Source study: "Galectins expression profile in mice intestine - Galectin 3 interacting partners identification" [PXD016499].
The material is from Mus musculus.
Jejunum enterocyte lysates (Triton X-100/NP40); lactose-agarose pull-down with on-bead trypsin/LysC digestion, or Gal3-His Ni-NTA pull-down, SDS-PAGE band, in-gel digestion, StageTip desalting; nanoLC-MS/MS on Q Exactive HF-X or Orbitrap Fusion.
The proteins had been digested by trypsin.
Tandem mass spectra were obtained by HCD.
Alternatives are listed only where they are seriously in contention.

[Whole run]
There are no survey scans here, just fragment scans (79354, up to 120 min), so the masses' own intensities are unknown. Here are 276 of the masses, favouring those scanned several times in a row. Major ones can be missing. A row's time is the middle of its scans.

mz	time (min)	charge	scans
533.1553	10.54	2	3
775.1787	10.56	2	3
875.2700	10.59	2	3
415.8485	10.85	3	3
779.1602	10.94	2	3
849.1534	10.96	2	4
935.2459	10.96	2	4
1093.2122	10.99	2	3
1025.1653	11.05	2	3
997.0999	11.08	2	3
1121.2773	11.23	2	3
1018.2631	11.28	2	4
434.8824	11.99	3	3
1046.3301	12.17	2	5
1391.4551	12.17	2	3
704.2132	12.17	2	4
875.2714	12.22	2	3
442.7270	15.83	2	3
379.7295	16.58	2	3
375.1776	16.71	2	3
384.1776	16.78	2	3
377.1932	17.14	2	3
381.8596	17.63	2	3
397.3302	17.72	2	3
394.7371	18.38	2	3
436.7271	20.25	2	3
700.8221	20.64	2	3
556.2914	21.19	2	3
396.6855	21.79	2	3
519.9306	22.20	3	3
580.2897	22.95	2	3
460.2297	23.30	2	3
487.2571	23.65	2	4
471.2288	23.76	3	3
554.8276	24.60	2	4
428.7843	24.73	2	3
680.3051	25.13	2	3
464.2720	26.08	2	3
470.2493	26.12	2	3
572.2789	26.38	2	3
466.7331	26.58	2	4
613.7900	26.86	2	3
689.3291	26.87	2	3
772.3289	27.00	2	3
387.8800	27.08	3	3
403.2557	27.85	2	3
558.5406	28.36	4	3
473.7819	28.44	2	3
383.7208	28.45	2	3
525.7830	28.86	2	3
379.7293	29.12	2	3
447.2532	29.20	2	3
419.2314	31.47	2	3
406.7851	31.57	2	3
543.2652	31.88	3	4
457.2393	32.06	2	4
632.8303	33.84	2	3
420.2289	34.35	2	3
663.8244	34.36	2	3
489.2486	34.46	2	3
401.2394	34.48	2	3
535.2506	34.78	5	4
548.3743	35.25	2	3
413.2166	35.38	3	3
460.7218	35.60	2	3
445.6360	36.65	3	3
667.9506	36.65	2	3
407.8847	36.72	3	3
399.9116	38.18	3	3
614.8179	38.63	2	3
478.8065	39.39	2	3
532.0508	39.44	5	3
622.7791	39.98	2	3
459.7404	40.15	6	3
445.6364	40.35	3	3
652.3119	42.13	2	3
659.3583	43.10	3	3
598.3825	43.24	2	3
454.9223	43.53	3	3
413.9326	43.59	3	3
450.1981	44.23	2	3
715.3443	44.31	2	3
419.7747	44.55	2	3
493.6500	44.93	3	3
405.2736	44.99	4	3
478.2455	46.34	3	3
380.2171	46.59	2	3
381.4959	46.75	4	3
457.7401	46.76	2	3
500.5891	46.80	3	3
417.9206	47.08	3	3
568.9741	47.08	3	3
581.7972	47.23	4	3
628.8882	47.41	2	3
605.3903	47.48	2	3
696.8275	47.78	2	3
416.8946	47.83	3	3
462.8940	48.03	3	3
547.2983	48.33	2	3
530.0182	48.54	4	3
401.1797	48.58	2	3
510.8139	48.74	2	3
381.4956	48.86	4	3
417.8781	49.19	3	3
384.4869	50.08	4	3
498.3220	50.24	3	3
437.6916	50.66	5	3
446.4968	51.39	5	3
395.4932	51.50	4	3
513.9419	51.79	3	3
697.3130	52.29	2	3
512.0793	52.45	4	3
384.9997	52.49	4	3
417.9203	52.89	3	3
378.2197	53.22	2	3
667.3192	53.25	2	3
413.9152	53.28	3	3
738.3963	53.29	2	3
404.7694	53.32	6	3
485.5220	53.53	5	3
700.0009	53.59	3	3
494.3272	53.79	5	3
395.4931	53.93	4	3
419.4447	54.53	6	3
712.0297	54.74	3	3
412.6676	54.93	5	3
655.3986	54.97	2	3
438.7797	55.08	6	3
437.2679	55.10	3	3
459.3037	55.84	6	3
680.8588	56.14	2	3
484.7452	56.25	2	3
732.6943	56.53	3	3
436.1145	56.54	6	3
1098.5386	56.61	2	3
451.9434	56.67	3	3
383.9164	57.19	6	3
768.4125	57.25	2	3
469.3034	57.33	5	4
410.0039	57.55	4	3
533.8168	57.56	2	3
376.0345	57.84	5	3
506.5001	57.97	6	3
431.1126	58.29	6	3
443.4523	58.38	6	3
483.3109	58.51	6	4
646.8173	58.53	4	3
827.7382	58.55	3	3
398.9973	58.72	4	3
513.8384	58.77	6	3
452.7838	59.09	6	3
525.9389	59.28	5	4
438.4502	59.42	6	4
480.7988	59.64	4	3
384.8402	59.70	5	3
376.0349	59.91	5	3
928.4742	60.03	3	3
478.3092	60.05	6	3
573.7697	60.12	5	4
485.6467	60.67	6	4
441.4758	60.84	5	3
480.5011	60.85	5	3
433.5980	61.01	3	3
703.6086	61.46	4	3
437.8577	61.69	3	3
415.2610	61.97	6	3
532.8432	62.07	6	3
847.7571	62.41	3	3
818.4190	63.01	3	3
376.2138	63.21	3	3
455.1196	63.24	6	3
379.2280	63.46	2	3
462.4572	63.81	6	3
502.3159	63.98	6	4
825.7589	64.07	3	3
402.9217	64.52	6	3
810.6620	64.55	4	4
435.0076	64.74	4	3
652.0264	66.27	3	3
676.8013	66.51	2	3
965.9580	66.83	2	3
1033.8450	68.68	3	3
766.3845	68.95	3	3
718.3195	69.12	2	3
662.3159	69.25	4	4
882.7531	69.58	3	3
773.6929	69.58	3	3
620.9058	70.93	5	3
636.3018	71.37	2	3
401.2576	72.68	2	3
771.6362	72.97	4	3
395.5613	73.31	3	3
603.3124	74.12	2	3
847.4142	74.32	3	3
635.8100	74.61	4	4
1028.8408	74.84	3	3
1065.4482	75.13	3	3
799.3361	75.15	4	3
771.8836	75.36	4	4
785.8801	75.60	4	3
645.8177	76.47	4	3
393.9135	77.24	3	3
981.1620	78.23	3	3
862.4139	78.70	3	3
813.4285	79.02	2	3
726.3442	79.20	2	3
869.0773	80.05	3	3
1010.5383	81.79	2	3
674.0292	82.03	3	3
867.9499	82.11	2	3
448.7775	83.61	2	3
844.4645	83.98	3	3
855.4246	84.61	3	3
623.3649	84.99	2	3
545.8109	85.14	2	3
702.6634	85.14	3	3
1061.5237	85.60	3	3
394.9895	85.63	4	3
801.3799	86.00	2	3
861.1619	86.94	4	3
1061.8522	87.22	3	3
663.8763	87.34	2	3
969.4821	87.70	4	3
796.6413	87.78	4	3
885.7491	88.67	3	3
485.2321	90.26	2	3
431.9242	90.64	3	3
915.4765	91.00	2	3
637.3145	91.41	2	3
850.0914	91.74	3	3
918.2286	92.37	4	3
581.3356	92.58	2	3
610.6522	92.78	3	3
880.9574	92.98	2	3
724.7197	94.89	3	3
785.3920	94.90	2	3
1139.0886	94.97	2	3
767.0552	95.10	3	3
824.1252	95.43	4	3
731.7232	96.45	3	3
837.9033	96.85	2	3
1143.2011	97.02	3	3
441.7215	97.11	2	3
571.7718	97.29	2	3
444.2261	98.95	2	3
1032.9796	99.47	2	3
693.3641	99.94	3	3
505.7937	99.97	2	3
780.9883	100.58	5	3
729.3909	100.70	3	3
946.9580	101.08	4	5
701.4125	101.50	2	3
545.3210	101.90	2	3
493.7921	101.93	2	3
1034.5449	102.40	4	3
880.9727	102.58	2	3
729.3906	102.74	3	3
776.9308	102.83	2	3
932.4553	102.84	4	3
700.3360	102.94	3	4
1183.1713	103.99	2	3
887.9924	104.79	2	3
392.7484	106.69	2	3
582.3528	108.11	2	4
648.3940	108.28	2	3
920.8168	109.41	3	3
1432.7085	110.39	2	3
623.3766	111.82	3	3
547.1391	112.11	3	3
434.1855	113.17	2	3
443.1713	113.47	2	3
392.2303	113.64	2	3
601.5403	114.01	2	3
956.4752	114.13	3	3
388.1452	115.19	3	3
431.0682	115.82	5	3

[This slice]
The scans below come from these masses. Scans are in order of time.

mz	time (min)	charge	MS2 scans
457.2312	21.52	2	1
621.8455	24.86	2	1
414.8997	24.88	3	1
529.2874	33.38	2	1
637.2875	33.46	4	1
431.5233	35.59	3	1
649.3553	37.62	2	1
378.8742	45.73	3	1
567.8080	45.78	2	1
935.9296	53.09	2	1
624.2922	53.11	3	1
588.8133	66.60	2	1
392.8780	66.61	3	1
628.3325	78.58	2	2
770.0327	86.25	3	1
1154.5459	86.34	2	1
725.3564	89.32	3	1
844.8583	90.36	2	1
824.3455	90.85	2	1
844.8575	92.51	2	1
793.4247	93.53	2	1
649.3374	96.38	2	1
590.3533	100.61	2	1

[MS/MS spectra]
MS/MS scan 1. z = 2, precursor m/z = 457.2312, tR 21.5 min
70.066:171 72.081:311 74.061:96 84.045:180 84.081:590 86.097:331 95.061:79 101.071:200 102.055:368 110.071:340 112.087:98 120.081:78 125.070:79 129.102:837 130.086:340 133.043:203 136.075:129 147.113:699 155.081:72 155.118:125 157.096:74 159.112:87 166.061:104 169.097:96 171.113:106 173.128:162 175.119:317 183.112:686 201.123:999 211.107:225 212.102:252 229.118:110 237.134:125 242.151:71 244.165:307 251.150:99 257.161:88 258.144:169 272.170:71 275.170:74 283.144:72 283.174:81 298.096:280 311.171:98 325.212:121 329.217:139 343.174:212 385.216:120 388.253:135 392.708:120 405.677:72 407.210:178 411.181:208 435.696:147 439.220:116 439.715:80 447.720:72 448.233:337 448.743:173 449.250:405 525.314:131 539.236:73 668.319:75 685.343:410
Candidate sequences:
1) [Acetyl]-SVC[Carbamidomethyl]HLQK (prob. 0.85)
Annotation: [(72.081, "imm(V)"), (84.045, "imm(Q-NH3)"), (84.081, "imm(K-NH3)"), (86.097, "imm(L/I)"), (101.071, "imm(Q)"), (102.055, "a1"), (110.071, "imm(H)"), (129.102, "y1-H2O"), (130.086, "y1-NH3"), (133.043, "imm(C(cam))"), (147.113, "y1"), (201.123, "a2"), (211.107, "b2-H2O"), (229.118, "b2"), (242.151, "int. LQ"), (251.150, "int. HL"), (257.161, "y2-H2O"), (258.144, "y2-NH3"), (275.170, "y2"), (298.096, "int. C[Carbamidomethyl]H"), (343.174, "y5²⁺"), (388.253, "y3"), (392.708, "y6²⁺"), (411.181, "int. C[Carbamidomethyl]HL"), (525.314, "y4"), (539.236, "int. C[Carbamidomethyl]HLQ"), (668.319, "y5-NH3"), (685.343, "y5")]

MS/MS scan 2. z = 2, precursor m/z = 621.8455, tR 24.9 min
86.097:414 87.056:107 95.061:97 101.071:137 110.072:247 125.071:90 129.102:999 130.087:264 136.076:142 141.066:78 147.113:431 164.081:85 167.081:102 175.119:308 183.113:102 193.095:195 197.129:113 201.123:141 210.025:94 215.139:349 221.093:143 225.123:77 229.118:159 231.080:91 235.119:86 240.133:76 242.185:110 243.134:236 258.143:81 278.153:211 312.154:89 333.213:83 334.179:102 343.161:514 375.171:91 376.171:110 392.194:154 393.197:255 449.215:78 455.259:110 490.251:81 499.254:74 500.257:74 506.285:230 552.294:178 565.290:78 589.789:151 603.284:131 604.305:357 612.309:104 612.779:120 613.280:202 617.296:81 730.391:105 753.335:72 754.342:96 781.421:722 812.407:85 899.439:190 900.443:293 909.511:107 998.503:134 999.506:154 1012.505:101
Candidate sequences:
1) GYIKPHVDSVK (prob. 0.99)
Annotation: [(86.097, "imm(L/I)"), (110.072, "imm(H)"), (129.102, "y1-H2O"), (130.087, "y1-NH3"), (136.076, "imm(Y)"), (147.113, "y1"), (193.095, "a2"), (221.093, "b2"), (333.213, "y3"), (334.179, "b3"), (449.215, "int. PHVD"), (455.259, "y8²⁺"), (490.251, "b9-H2O²⁺"), (499.254, "b9²⁺"), (781.421, "y7"), (909.511, "y8")]

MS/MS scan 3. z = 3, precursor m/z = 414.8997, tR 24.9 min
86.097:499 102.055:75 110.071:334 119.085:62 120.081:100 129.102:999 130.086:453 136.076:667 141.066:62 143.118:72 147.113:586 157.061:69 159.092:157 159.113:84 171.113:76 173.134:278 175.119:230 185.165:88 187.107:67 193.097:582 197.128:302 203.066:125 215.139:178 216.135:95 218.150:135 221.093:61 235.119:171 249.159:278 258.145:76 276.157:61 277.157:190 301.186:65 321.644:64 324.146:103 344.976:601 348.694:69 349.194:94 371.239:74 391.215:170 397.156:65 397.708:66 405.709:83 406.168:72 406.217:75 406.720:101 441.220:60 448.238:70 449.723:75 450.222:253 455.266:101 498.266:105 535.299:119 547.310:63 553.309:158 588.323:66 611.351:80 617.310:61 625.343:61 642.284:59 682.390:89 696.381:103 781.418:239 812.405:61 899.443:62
The same neutral mass as scan 2, in a different charge state and at about the same time. Recurring here: scan 2's b2, y1, y7 and y8²⁺.
Candidate sequences:
1) GYIKPHVDSVK (prob. 0.99)
Annotation: [(86.097, "imm(L/I)"), (110.071, "imm(H)"), (129.102, "y1-H2O"), (130.086, "y1-NH3"), (136.076, "imm(Y)"), (147.113, "y1"), (193.097, "a2"), (221.093, "b2"), (348.694, "b6²⁺"), (391.215, "y7²⁺"), (448.238, "y4"), (455.266, "y8²⁺"), (547.310, "y5"), (696.381, "b6"), (781.418, "y7")]

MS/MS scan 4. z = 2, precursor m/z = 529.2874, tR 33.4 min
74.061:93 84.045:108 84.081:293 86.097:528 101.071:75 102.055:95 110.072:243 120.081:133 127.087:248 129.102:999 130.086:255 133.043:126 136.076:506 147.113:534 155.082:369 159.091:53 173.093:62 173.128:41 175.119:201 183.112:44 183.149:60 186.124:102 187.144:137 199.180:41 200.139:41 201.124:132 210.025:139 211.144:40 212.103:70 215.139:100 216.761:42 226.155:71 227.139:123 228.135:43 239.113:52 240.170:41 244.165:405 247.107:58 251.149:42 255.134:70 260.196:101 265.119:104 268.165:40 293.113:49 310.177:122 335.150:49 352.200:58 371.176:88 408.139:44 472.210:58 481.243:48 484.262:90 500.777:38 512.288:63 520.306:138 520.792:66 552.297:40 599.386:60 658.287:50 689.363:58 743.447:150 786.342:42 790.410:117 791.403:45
Candidate sequences:
1) GPITHLEYK (prob. 0.99)
Annotation: [(74.061, "imm(T)"), (84.045, "imm(E-H2O)"), (84.081, "imm(K-NH3)"), (86.097, "imm(L/I)"), (102.055, "imm(E)"), (110.072, "imm(H)"), (127.087, "a2"), (129.102, "y1-H2O"), (130.086, "y1-NH3"), (136.076, "imm(Y)"), (147.113, "y1"), (155.082, "b2"), (240.170, "a3"), (268.165, "b3"), (310.177, "y2"), (352.200, "int. ITH"), (481.243, "int. THLE"), (500.777, "y8²⁺"), (552.297, "y4"), (689.363, "y5"), (790.410, "y6")]

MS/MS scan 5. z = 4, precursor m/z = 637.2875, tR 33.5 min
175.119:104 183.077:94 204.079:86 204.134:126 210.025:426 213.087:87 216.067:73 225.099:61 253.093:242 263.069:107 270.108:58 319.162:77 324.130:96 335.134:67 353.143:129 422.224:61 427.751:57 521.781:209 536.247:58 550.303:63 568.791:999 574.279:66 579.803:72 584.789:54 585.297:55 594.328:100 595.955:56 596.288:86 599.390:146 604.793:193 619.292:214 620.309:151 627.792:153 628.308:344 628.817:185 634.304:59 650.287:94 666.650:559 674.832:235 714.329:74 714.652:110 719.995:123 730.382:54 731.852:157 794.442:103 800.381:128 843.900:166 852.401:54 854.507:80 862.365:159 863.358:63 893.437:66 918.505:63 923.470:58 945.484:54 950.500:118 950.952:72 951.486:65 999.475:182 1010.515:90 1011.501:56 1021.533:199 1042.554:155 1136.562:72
Candidate sequences:
1) EASTC[Carbamidomethyl]PDVSHNPDPC[Carbamidomethyl]SLNPHRR (prob. 0.90)
Annotation: [(175.119, "y1"), (183.077, "b2-H2O"), (270.108, "b3-H2O"), (536.247, "int. PDVSH"), (568.791, "y9²⁺"), (595.955, "y15³⁺"), (596.288, "y15³⁺ M+1"), (634.304, "y16³⁺"), (650.287, "int. PDVSHN"), (666.650, "y17³⁺"), (674.832, "y11²⁺"), (719.995, "y18³⁺"), (731.852, "y12²⁺"), (800.381, "y13²⁺"), (843.900, "y14²⁺"), (893.437, "y15²⁺"), (950.952, "y16²⁺"), (999.475, "y17²⁺")]
Apparently also in the isolation window: M[Oxidation]DSESLFKDGK (2+), giving y2 204.134, b2 263.069, y3 319.162, y5 594.328, y7 794.442, y9 1010.515

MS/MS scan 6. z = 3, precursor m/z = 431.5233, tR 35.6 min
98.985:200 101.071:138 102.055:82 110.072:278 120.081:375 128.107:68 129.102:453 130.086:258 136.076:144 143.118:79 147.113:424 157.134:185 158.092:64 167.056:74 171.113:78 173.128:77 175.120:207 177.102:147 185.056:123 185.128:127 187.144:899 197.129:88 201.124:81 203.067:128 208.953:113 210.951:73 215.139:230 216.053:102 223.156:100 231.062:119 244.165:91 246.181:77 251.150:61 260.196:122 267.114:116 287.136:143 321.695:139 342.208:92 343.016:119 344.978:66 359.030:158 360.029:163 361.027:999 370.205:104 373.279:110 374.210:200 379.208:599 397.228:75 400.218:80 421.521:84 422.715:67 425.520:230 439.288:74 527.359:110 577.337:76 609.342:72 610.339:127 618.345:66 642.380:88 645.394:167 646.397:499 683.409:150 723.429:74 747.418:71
Candidate sequences: unknown

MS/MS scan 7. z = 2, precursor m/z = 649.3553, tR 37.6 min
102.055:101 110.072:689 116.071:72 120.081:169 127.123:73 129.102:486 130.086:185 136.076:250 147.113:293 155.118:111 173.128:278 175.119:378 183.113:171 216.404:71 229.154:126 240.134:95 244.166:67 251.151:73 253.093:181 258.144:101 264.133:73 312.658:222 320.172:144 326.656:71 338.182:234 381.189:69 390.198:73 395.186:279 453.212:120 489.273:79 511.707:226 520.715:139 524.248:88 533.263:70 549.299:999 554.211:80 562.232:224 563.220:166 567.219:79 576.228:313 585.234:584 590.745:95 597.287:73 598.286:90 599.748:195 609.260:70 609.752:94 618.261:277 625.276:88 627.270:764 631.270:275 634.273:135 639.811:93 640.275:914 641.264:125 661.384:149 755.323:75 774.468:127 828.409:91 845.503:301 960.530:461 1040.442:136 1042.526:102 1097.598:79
Candidate sequences:
1) SLHDALC[Carbamidomethyl]VVKR (prob. 0.99)
Annotation: [(110.072, "imm(H)"), (173.128, "a2"), (175.119, "y1"), (183.113, "b2-H2O"), (320.172, "b3-H2O"), (338.182, "b3"), (453.212, "b4"), (524.248, "b5"), (549.299, "y9²⁺"), (661.384, "y5"), (774.468, "y6"), (845.503, "y7"), (960.530, "y8"), (1097.598, "y9")]

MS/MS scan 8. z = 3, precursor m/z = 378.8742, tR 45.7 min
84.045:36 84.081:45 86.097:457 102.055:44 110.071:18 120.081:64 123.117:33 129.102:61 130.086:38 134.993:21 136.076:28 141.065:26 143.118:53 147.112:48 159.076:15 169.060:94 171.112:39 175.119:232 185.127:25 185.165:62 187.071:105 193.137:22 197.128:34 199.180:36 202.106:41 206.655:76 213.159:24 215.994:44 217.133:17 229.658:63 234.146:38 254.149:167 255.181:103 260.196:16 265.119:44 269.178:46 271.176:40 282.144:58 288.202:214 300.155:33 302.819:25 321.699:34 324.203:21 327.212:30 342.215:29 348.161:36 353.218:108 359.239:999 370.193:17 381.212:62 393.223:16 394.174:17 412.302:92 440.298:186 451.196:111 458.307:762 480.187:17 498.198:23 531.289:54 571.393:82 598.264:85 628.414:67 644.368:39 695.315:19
Candidate sequences:
1) LRGLPFGC[Carbamidomethyl]SK (prob. 0.99)
Annotation: [(84.081, "imm(K-NH3)"), (86.097, "imm(L/I)"), (120.081, "imm(F)"), (129.102, "y1-H2O"), (130.086, "y1-NH3"), (147.112, "y1"), (234.146, "y2"), (269.178, "b5²⁺"), (327.212, "b3"), (348.161, "y6²⁺"), (394.174, "y3"), (412.302, "a4"), (440.298, "b4"), (451.196, "y4"), (598.264, "y5"), (695.315, "y6")]

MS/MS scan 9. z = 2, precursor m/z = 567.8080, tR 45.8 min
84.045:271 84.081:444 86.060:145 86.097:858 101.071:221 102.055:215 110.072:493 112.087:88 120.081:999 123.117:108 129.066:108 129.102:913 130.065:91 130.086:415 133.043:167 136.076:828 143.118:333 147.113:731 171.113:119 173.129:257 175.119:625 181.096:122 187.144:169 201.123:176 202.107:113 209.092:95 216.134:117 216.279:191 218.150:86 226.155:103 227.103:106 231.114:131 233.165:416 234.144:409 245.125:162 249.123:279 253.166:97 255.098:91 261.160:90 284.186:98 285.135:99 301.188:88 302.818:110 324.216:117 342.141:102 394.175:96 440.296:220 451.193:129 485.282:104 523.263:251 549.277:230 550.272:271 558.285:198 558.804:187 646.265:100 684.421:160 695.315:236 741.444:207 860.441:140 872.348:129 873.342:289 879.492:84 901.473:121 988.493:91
The same neutral mass as scan 8, at another charge and at about the same time. Recurring here: that scan's b4, y1, y2, y3, y4 and y6.
Candidate sequences:
1) LRGLPFGC[Carbamidomethyl]SK (prob. 0.99)
Annotation: [(84.081, "imm(K-NH3)"), (86.097, "imm(L/I)"), (112.087, "imm(R-NH3)"), (120.081, "imm(F)"), (129.102, "y1-H2O"), (130.086, "y1-NH3"), (133.043, "imm(C(cam))"), (147.113, "y1"), (216.134, "y2-H2O"), (234.144, "y2"), (253.166, "b2-NH3"), (394.175, "y3"), (440.296, "b4"), (451.193, "y4"), (558.804, "prec-H2O²⁺"), (684.421, "b6"), (695.315, "y6"), (741.444, "b7"), (901.473, "b8"), (988.493, "b9")]

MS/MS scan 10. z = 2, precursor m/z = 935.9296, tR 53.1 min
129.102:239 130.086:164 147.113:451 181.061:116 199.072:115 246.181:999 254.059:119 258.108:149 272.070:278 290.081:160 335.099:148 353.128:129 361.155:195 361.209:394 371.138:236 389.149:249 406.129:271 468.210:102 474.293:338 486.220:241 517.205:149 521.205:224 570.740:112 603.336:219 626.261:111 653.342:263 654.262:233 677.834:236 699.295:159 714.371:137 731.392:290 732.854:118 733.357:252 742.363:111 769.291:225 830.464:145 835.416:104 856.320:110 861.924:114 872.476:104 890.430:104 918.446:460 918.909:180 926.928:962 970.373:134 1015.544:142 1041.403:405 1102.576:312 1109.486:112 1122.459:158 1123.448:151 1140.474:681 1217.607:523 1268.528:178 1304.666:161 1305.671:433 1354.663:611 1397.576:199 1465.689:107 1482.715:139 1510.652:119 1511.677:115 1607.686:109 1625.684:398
Candidate sequences:
1) [Acetyl]-C[Carbamidomethyl]SVQHDSNAVQELDVK (prob. 0.70)
Annotation: [(129.102, "y1-H2O"), (130.086, "y1-NH3"), (147.113, "y1"), (246.181, "y2"), (258.108, "int. QE"), (272.070, "b2-H2O"), (290.081, "b2"), (361.155, "a3"), (361.209, "y3"), (371.138, "b3-H2O"), (389.149, "b3"), (474.293, "y4"), (486.220, "int. QELD"), (517.205, "b4"), (521.205, "b9²⁺"), (570.740, "b10²⁺"), (603.336, "y5"), (626.261, "b11-NH3²⁺"), (654.262, "b5"), (677.834, "y12²⁺"), (699.295, "b12²⁺"), (714.371, "y6-NH3"), (731.392, "y6"), (732.854, "y13-H2O²⁺"), (733.357, "y13-NH3²⁺"), (769.291, "b6"), (830.464, "y7"), (856.320, "b7"), (926.928, "prec-H2O²⁺"), (970.373, "b8"), (1015.544, "y9"), (1041.403, "b9"), (1102.576, "y10"), (1122.459, "b10-H2O"), (1123.448, "b10-NH3"), (1140.474, "b10"), (1217.607, "y11"), (1268.528, "b11"), (1354.663, "y12"), (1397.576, "b12"), (1465.689, "y13-NH3"), (1482.715, "y13"), (1510.652, "b13"), (1607.686, "b14-H2O"), (1625.684, "b14")]

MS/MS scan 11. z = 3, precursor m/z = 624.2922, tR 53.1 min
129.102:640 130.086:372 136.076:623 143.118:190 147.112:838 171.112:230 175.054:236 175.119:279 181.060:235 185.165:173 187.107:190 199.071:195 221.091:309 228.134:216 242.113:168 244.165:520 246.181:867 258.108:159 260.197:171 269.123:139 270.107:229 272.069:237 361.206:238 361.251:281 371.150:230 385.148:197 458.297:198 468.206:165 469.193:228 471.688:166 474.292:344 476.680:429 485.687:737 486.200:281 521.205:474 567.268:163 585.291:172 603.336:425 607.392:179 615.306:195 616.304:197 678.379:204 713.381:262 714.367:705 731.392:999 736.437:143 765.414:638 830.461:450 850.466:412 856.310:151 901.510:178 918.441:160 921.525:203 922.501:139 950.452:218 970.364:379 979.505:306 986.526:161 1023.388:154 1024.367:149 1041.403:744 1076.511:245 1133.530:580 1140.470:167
Candidate sequences:
1) [Acetyl]-C[Carbamidomethyl]SVQHDSNAVQELDVK (prob. 0.80)
Annotation: [(129.102, "y1-H2O"), (130.086, "y1-NH3"), (143.118, "int. AV-CO"), (147.112, "y1"), (171.112, "int. AV"), (175.054, "a1"), (187.107, "int. SV"), (228.134, "int. VQ"), (246.181, "y2"), (258.108, "int. QE"), (272.069, "b2-H2O"), (361.206, "y3"), (385.148, "b6²⁺"), (474.292, "y4"), (476.680, "b8-H2O²⁺"), (485.687, "b8²⁺"), (521.205, "b9²⁺"), (603.336, "y5"), (713.381, "y6-H2O"), (714.367, "y6-NH3"), (731.392, "y6"), (830.461, "y7"), (970.364, "b8"), (1023.388, "b9-H2O"), (1024.367, "b9-NH3"), (1041.403, "b9"), (1140.470, "b10")]

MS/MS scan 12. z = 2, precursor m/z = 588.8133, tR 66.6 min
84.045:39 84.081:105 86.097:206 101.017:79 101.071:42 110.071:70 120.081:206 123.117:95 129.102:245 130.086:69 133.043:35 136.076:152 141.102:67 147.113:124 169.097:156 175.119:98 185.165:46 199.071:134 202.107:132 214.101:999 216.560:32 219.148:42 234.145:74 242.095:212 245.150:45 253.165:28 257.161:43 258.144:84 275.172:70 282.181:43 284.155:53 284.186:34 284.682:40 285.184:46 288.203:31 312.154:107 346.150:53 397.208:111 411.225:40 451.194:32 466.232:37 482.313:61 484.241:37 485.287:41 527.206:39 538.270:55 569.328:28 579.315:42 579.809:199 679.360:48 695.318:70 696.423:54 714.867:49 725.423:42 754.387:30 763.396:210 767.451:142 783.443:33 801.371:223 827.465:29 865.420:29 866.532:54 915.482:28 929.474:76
Against scan 9, this peptide measures about 42.01 Da heavier. Recurring here: scan 9's y1, y2, y4 and y6. Moved by the same mass: scan 9's b4 to 482.313, b7 to 783.443.
Candidate sequences:
1) [Acetyl]-LRGLPFGC[Carbamidomethyl]SK (prob. 0.65)
Annotation: [(84.081, "imm(K-NH3)"), (86.097, "imm(L/I)"), (120.081, "imm(F)"), (129.102, "y1-H2O"), (130.086, "y1-NH3"), (133.043, "imm(C(cam))"), (147.113, "y1"), (234.145, "y2"), (451.194, "y4"), (482.313, "b4"), (579.809, "prec-H2O²⁺"), (695.318, "y6"), (783.443, "b7"), (865.420, "y8")]

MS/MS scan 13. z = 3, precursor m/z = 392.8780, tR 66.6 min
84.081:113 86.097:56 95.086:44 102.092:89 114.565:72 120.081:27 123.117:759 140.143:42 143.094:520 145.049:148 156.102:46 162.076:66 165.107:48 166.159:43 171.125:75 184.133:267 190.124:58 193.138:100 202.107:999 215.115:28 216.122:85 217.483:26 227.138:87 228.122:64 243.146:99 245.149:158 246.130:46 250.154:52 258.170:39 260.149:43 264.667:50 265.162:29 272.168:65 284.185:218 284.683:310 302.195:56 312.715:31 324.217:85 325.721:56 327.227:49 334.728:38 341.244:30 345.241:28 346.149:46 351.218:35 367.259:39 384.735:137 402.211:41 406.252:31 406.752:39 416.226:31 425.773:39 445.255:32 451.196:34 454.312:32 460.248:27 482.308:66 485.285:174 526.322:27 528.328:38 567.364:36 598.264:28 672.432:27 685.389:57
Candidate sequences:
1) [Acetyl]-LRGLPFGC[Carbamidomethyl]SK (prob. 0.30)
Annotation: [(84.081, "imm(K-NH3)"), (86.097, "imm(L/I)"), (120.081, "imm(F)"), (156.102, "b1"), (351.218, "b3-H2O"), (451.196, "y4"), (454.312, "a4"), (482.308, "b4"), (598.264, "y5")]

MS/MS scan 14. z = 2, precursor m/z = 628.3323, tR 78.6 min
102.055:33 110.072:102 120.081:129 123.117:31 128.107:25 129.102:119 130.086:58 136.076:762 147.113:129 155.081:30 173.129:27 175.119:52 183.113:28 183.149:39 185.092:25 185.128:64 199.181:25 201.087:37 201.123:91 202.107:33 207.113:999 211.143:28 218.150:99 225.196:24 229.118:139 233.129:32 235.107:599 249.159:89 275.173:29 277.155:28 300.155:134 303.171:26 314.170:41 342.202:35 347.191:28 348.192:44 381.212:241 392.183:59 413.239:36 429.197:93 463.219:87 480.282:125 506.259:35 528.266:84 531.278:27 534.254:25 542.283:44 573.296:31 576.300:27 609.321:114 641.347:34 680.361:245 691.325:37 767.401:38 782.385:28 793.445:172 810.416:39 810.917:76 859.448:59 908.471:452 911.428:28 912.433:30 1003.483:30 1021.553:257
Candidate sequences:
1) AYIDLAEVYAK (prob. 0.99)
Annotation: [(102.055, "imm(E)"), (129.102, "y1-H2O"), (130.086, "y1-NH3"), (136.076, "imm(Y)"), (147.113, "y1"), (185.128, "int. LA"), (201.087, "int. AE"), (201.123, "y2-NH3"), (207.113, "a2"), (218.150, "y2"), (229.118, "int. ID"), (235.107, "b2"), (249.159, "int. YI-CO"), (277.155, "int. YI"), (300.155, "int. DLA"), (314.170, "int. LAE"), (342.202, "int. IDL"), (348.192, "b3"), (381.212, "y3"), (392.183, "int. YID"), (413.239, "int. IDLA"), (429.197, "int. DLAE"), (463.219, "b4"), (480.282, "y4"), (576.300, "b5"), (609.321, "y5"), (680.361, "y6"), (793.445, "y7"), (908.471, "y8"), (1021.553, "y9")]

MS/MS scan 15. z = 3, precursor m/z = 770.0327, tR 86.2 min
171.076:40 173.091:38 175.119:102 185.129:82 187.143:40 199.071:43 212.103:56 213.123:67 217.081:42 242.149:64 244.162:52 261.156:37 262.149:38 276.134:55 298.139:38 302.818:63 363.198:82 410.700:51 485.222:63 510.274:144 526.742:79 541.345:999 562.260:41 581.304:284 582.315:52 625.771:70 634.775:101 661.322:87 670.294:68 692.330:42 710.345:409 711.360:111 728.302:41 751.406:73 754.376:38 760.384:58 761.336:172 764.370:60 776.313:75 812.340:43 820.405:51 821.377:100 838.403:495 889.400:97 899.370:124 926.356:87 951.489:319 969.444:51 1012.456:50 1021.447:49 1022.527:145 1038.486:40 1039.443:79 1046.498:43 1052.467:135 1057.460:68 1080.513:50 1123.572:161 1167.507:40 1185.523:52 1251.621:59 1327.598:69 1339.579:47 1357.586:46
Candidate sequences:
1) ESPYDHQSLQTALQEAFTSR (prob. 0.99)
Annotation: [(173.091, "int. TA"), (175.119, "y1"), (185.129, "int. AL"), (199.071, "b2-H2O"), (217.081, "b2"), (242.149, "int. LQ"), (262.149, "y2"), (363.198, "y3"), (410.700, "y7-H2O²⁺"), (510.274, "y4"), (581.304, "y5"), (634.775, "b11-H2O²⁺"), (670.294, "b12-H2O²⁺"), (692.330, "y6-H2O"), (710.345, "y6"), (728.302, "int. PYDHQS"), (820.405, "y7-H2O"), (821.377, "y7-NH3"), (838.403, "y7"), (926.356, "b8-H2O"), (951.489, "y8"), (1022.527, "y9"), (1039.443, "b9-H2O"), (1046.498, "y18²⁺"), (1057.460, "b9"), (1123.572, "y10"), (1167.507, "b10-H2O"), (1185.523, "b10"), (1251.621, "y11"), (1339.579, "b12-H2O"), (1357.586, "b12")]

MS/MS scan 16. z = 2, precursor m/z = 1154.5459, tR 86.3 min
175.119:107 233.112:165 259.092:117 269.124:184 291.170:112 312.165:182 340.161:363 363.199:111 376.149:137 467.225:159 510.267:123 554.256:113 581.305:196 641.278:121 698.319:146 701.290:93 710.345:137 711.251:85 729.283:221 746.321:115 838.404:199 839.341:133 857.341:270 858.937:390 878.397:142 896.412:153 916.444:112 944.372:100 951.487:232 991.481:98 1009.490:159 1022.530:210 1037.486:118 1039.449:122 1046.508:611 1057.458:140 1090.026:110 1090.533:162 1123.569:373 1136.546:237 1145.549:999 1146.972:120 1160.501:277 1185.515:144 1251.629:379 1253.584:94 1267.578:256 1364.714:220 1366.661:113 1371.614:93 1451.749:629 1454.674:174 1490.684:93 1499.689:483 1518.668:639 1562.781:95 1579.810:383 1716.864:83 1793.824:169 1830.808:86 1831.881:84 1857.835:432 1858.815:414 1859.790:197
The same neutral mass as scan 15, at another charge and at about the same time. The peaks in common include scan 15's y5, y6, y7, y8, y9, y10, y11 and y18²⁺.
Candidate sequences:
1) ESPYDHQSLQTALQEAFTSR (prob. 0.99)
Annotation: [(175.119, "y1"), (363.199, "y3"), (376.149, "int. PYD"), (510.267, "y4"), (581.305, "y5"), (701.290, "a6"), (710.345, "y6"), (729.283, "b6"), (838.404, "y7"), (857.341, "b7"), (858.937, "y15²⁺"), (916.444, "y16²⁺"), (944.372, "b8"), (951.487, "y8"), (1022.530, "y9"), (1039.449, "b9-H2O"), (1046.508, "y18²⁺"), (1057.458, "b9"), (1090.026, "y19²⁺"), (1090.533, "y19²⁺ M+1"), (1123.569, "y10"), (1145.549, "prec-H2O²⁺"), (1185.515, "b10"), (1251.629, "y11"), (1364.714, "y12"), (1451.749, "y13"), (1562.781, "y14-NH3"), (1579.810, "y14"), (1716.864, "y15"), (1831.881, "y16")]

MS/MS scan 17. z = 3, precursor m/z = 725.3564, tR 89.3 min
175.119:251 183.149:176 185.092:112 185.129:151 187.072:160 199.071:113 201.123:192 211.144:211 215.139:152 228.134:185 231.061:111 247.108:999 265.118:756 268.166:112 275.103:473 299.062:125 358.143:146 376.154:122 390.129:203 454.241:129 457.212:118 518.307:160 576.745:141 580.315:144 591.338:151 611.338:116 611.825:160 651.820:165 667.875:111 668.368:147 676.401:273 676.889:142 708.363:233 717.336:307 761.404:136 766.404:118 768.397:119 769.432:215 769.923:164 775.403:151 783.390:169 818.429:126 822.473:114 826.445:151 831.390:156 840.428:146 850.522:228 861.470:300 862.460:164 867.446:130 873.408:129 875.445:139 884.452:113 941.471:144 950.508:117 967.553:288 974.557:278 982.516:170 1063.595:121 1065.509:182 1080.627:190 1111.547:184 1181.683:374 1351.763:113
Candidate sequences:
1) EYDDNGEGITIFRPLHLAN (prob. 0.90)
Annotation: [(187.072, "y2-NH3"), (265.118, "a2"), (275.103, "b2-H2O"), (390.129, "b3-H2O"), (454.241, "y4"), (518.307, "int. TIFR"), (591.338, "y10²⁺"), (667.875, "y12-NH3²⁺"), (676.401, "y12²⁺"), (769.432, "y14²⁺"), (826.445, "y15²⁺"), (875.445, "y16-NH3²⁺"), (941.471, "y17²⁺"), (950.508, "y8-NH3"), (967.553, "y8"), (1063.595, "y9-NH3"), (1080.627, "y9"), (1181.683, "y10"), (1351.763, "y12")]

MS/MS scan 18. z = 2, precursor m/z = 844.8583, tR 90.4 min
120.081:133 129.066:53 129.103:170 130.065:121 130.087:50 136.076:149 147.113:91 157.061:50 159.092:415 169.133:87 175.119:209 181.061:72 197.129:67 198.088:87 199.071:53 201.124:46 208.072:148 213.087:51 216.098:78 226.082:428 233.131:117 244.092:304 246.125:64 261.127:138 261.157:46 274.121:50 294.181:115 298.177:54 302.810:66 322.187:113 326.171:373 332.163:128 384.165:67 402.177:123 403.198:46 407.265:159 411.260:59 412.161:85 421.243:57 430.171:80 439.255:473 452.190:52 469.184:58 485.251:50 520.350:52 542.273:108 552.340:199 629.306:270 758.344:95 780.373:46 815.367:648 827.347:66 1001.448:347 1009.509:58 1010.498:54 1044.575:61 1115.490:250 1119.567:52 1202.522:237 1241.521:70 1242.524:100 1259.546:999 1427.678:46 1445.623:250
Candidate sequences:
1) [Acetyl]-NSWGSNWGESGYFR (prob. 0.85)
Annotation: [(120.081, "imm(F)"), (129.066, "a1"), (136.076, "imm(Y)"), (157.061, "b1"), (159.092, "imm(W)"), (175.119, "y1"), (216.098, "a2"), (226.082, "b2-H2O"), (244.092, "b2"), (246.125, "int. SW-CO"), (274.121, "int. SW"), (322.187, "y2"), (402.177, "a3"), (412.161, "b3-H2O"), (430.171, "b3"), (469.184, "b4-H2O"), (485.251, "y3"), (542.273, "y4"), (629.306, "y5"), (758.344, "y6"), (815.367, "y7"), (1001.448, "y8"), (1115.490, "y9"), (1202.522, "y10"), (1242.524, "y11-NH3"), (1259.546, "y11"), (1445.623, "y12")]

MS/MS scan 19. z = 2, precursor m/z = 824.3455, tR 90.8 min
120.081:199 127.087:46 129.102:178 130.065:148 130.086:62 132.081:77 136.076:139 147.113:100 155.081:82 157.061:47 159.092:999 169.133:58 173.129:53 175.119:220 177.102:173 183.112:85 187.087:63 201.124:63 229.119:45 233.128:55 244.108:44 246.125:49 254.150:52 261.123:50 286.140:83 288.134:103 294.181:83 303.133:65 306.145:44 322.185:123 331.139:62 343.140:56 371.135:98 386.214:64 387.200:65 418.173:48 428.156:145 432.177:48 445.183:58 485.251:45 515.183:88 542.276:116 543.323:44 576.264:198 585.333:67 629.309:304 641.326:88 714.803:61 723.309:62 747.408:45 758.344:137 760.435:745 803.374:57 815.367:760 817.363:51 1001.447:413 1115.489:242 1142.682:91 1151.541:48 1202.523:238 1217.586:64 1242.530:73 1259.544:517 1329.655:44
Compared with scan 18, this peptide measures about 41.03 Da lighter. The peaks in common include scan 18's y4, y5, y6, y7, y8, y9, y10 and y11.
Candidate sequences:
1) N[Deamidated]SWGSNWGESGYFR (prob. 0.98)
Annotation: [(120.081, "imm(F)"), (136.076, "imm(Y)"), (159.092, "imm(W)"), (175.119, "y1"), (244.108, "int. WG"), (322.185, "y2"), (331.139, "int. SWG"), (371.135, "b3-H2O"), (418.173, "int. SWGS"), (428.156, "b4-H2O"), (445.183, "int. WGSN"), (485.251, "y3"), (515.183, "b5-H2O"), (542.276, "y4"), (629.309, "y5"), (714.803, "y12-NH3²⁺"), (723.309, "y12²⁺"), (758.344, "y6"), (815.367, "y7"), (1001.447, "y8"), (1115.489, "y9"), (1202.523, "y10"), (1259.544, "y11")]

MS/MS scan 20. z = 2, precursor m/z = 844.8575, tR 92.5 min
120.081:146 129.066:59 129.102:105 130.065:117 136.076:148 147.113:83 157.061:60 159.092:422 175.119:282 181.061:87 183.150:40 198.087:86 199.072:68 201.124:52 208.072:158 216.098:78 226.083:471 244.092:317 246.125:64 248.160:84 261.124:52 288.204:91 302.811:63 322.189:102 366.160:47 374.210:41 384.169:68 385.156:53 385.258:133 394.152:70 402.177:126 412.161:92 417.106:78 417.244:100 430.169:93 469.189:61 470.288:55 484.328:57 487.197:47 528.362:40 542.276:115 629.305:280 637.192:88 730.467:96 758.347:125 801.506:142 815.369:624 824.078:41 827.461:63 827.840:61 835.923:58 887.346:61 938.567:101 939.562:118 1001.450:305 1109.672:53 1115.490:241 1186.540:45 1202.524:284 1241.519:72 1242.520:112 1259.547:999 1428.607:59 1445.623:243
Same precursor as scan 18, but 2 min later. The peaks in common include that scan's y5, y6, y7, y8, y9, y10, y11 and y12.
Candidate sequences:
1) [Acetyl]-NSWGSNWGESGYFR (prob. 0.90)
Annotation: [(120.081, "imm(F)"), (129.066, "a1"), (136.076, "imm(Y)"), (157.061, "b1"), (159.092, "imm(W)"), (175.119, "y1"), (216.098, "a2"), (226.083, "b2-H2O"), (244.092, "b2"), (322.189, "y2"), (402.177, "a3"), (412.161, "b3-H2O"), (430.169, "b3"), (487.197, "b4"), (542.276, "y4"), (629.305, "y5"), (758.347, "y6"), (815.369, "y7"), (1001.450, "y8"), (1115.490, "y9"), (1202.524, "y10"), (1242.520, "y11-NH3"), (1259.547, "y11"), (1428.607, "y12-NH3"), (1445.623, "y12")]

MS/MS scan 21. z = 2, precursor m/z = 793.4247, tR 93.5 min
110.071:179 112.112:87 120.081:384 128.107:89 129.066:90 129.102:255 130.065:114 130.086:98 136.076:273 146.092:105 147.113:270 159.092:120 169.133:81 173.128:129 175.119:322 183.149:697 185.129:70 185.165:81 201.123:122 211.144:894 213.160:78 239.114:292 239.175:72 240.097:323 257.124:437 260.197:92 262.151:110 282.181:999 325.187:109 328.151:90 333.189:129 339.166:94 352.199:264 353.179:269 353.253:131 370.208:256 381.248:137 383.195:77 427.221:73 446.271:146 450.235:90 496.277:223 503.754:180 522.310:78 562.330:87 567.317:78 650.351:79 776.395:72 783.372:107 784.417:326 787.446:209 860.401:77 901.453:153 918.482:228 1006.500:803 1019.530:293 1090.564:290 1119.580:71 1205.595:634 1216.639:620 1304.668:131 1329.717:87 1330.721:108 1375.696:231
Candidate sequences:
1) QQLPLPGEMNAFLK (prob. 0.90)
Annotation: [(120.081, "imm(F)"), (129.102, "y1-H2O"), (130.086, "y1-NH3"), (147.113, "y1"), (239.114, "b2-H2O"), (240.097, "b2-NH3"), (257.124, "b2"), (260.197, "y2"), (352.199, "b3-H2O"), (353.179, "b3-NH3"), (370.208, "b3"), (450.235, "b4-NH3"), (503.754, "y9²⁺"), (562.330, "b5-H2O"), (784.417, "prec-H2O²⁺"), (1006.500, "y9"), (1119.580, "y10"), (1216.639, "y11"), (1329.717, "y12"), (1330.721, "y12 M+1")]

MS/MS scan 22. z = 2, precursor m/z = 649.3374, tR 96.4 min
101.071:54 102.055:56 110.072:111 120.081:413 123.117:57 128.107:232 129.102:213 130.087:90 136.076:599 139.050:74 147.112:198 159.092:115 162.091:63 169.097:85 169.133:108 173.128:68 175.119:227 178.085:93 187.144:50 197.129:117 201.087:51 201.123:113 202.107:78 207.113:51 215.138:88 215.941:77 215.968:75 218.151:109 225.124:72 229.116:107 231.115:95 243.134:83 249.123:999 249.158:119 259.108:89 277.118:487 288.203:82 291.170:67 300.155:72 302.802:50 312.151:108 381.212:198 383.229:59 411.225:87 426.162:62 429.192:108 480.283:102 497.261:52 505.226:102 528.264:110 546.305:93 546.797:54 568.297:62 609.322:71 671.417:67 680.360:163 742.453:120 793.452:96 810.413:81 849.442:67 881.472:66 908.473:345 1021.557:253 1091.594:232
Against scan 14, the neutral mass is about 42.01 Da heavier. Shared peaks include that scan's y2, y3, y4, y5, y6, y7, y8 and y9. Moved by the same mass: scan 14's b2 to 277.118, b4 to 505.226.
Candidate sequences:
1) [Acetyl]-AYIDLAEVYAK (prob. 0.75)
Annotation: [(102.055, "imm(E)"), (129.102, "y1-H2O"), (130.087, "y1-NH3"), (136.076, "imm(Y)"), (147.112, "y1"), (201.087, "int. AE"), (201.123, "y2-NH3"), (218.151, "y2"), (229.116, "int. ID"), (249.123, "a2"), (259.108, "b2-H2O"), (277.118, "b2"), (300.155, "int. DLA"), (381.212, "y3"), (480.283, "y4"), (505.226, "b4"), (609.322, "y5"), (680.360, "y6"), (793.452, "y7"), (908.473, "y8"), (1021.557, "y9")]

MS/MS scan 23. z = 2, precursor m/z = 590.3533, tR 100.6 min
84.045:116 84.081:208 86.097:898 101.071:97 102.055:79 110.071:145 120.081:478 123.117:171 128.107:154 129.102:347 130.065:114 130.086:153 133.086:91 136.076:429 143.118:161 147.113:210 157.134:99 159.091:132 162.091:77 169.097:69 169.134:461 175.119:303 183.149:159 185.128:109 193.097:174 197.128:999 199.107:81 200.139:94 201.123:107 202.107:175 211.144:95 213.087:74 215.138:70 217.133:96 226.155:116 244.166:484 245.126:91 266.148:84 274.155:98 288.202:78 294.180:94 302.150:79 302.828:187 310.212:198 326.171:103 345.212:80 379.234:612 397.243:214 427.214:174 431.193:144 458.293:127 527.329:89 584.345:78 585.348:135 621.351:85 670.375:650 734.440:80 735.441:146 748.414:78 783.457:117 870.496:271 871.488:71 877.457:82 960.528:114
Candidate sequences:
1) [Delta:H(2)C(2)]-LGLSIPDLTPK (prob. 0.90)
Annotation: [(84.081, "imm(K-NH3)"), (86.097, "imm(L/I)"), (129.102, "y1-H2O"), (130.086, "y1-NH3"), (147.113, "y1"), (169.134, "a2"), (183.149, "int. IP-CO"), (197.128, "b2"), (199.107, "int. TP"), (201.123, "int. LS"), (211.144, "int. IP"), (213.087, "int. PD"), (215.138, "int. LT"), (226.155, "y2-H2O"), (244.166, "y2"), (310.212, "b3"), (326.171, "int. IPD"), (345.212, "y3"), (379.234, "b4-H2O"), (397.243, "b4"), (458.293, "y4"), (670.375, "y6"), (783.457, "y7"), (870.496, "y8")]

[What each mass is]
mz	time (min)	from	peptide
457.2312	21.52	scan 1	[Acetyl]-SVC[Carbamidomethyl]HLQK
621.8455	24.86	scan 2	GYIKPHVDSVK
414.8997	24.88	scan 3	GYIKPHVDSVK
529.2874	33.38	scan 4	GPITHLEYK
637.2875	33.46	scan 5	EASTC[Carbamidomethyl]PDVSHNPDPC[Carbamidomethyl]SLNPHRR
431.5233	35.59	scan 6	not assigned
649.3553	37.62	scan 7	SLHDALC[Carbamidomethyl]VVKR
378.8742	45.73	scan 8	LRGLPFGC[Carbamidomethyl]SK
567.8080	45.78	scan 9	LRGLPFGC[Carbamidomethyl]SK
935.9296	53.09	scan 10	[Acetyl]-C[Carbamidomethyl]SVQHDSNAVQELDVK (uncertain)
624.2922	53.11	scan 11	[Acetyl]-C[Carbamidomethyl]SVQHDSNAVQELDVK (uncertain)
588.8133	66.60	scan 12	[Acetyl]-LRGLPFGC[Carbamidomethyl]SK (uncertain)
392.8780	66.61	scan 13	[Acetyl]-LRGLPFGC[Carbamidomethyl]SK (only a guess)
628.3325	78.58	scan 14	AYIDLAEVYAK
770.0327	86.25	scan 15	ESPYDHQSLQTALQEAFTSR
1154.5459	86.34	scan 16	ESPYDHQSLQTALQEAFTSR
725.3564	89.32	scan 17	EYDDNGEGITIFRPLHLAN
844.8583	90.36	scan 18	[Acetyl]-NSWGSNWGESGYFR
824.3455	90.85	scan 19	N[Deamidated]SWGSNWGESGYFR
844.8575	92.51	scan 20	[Acetyl]-NSWGSNWGESGYFR
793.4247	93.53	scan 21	QQLPLPGEMNAFLK
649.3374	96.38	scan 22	[Acetyl]-AYIDLAEVYAK (uncertain)
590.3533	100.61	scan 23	[Delta:H(2)C(2)]-LGLSIPDLTPK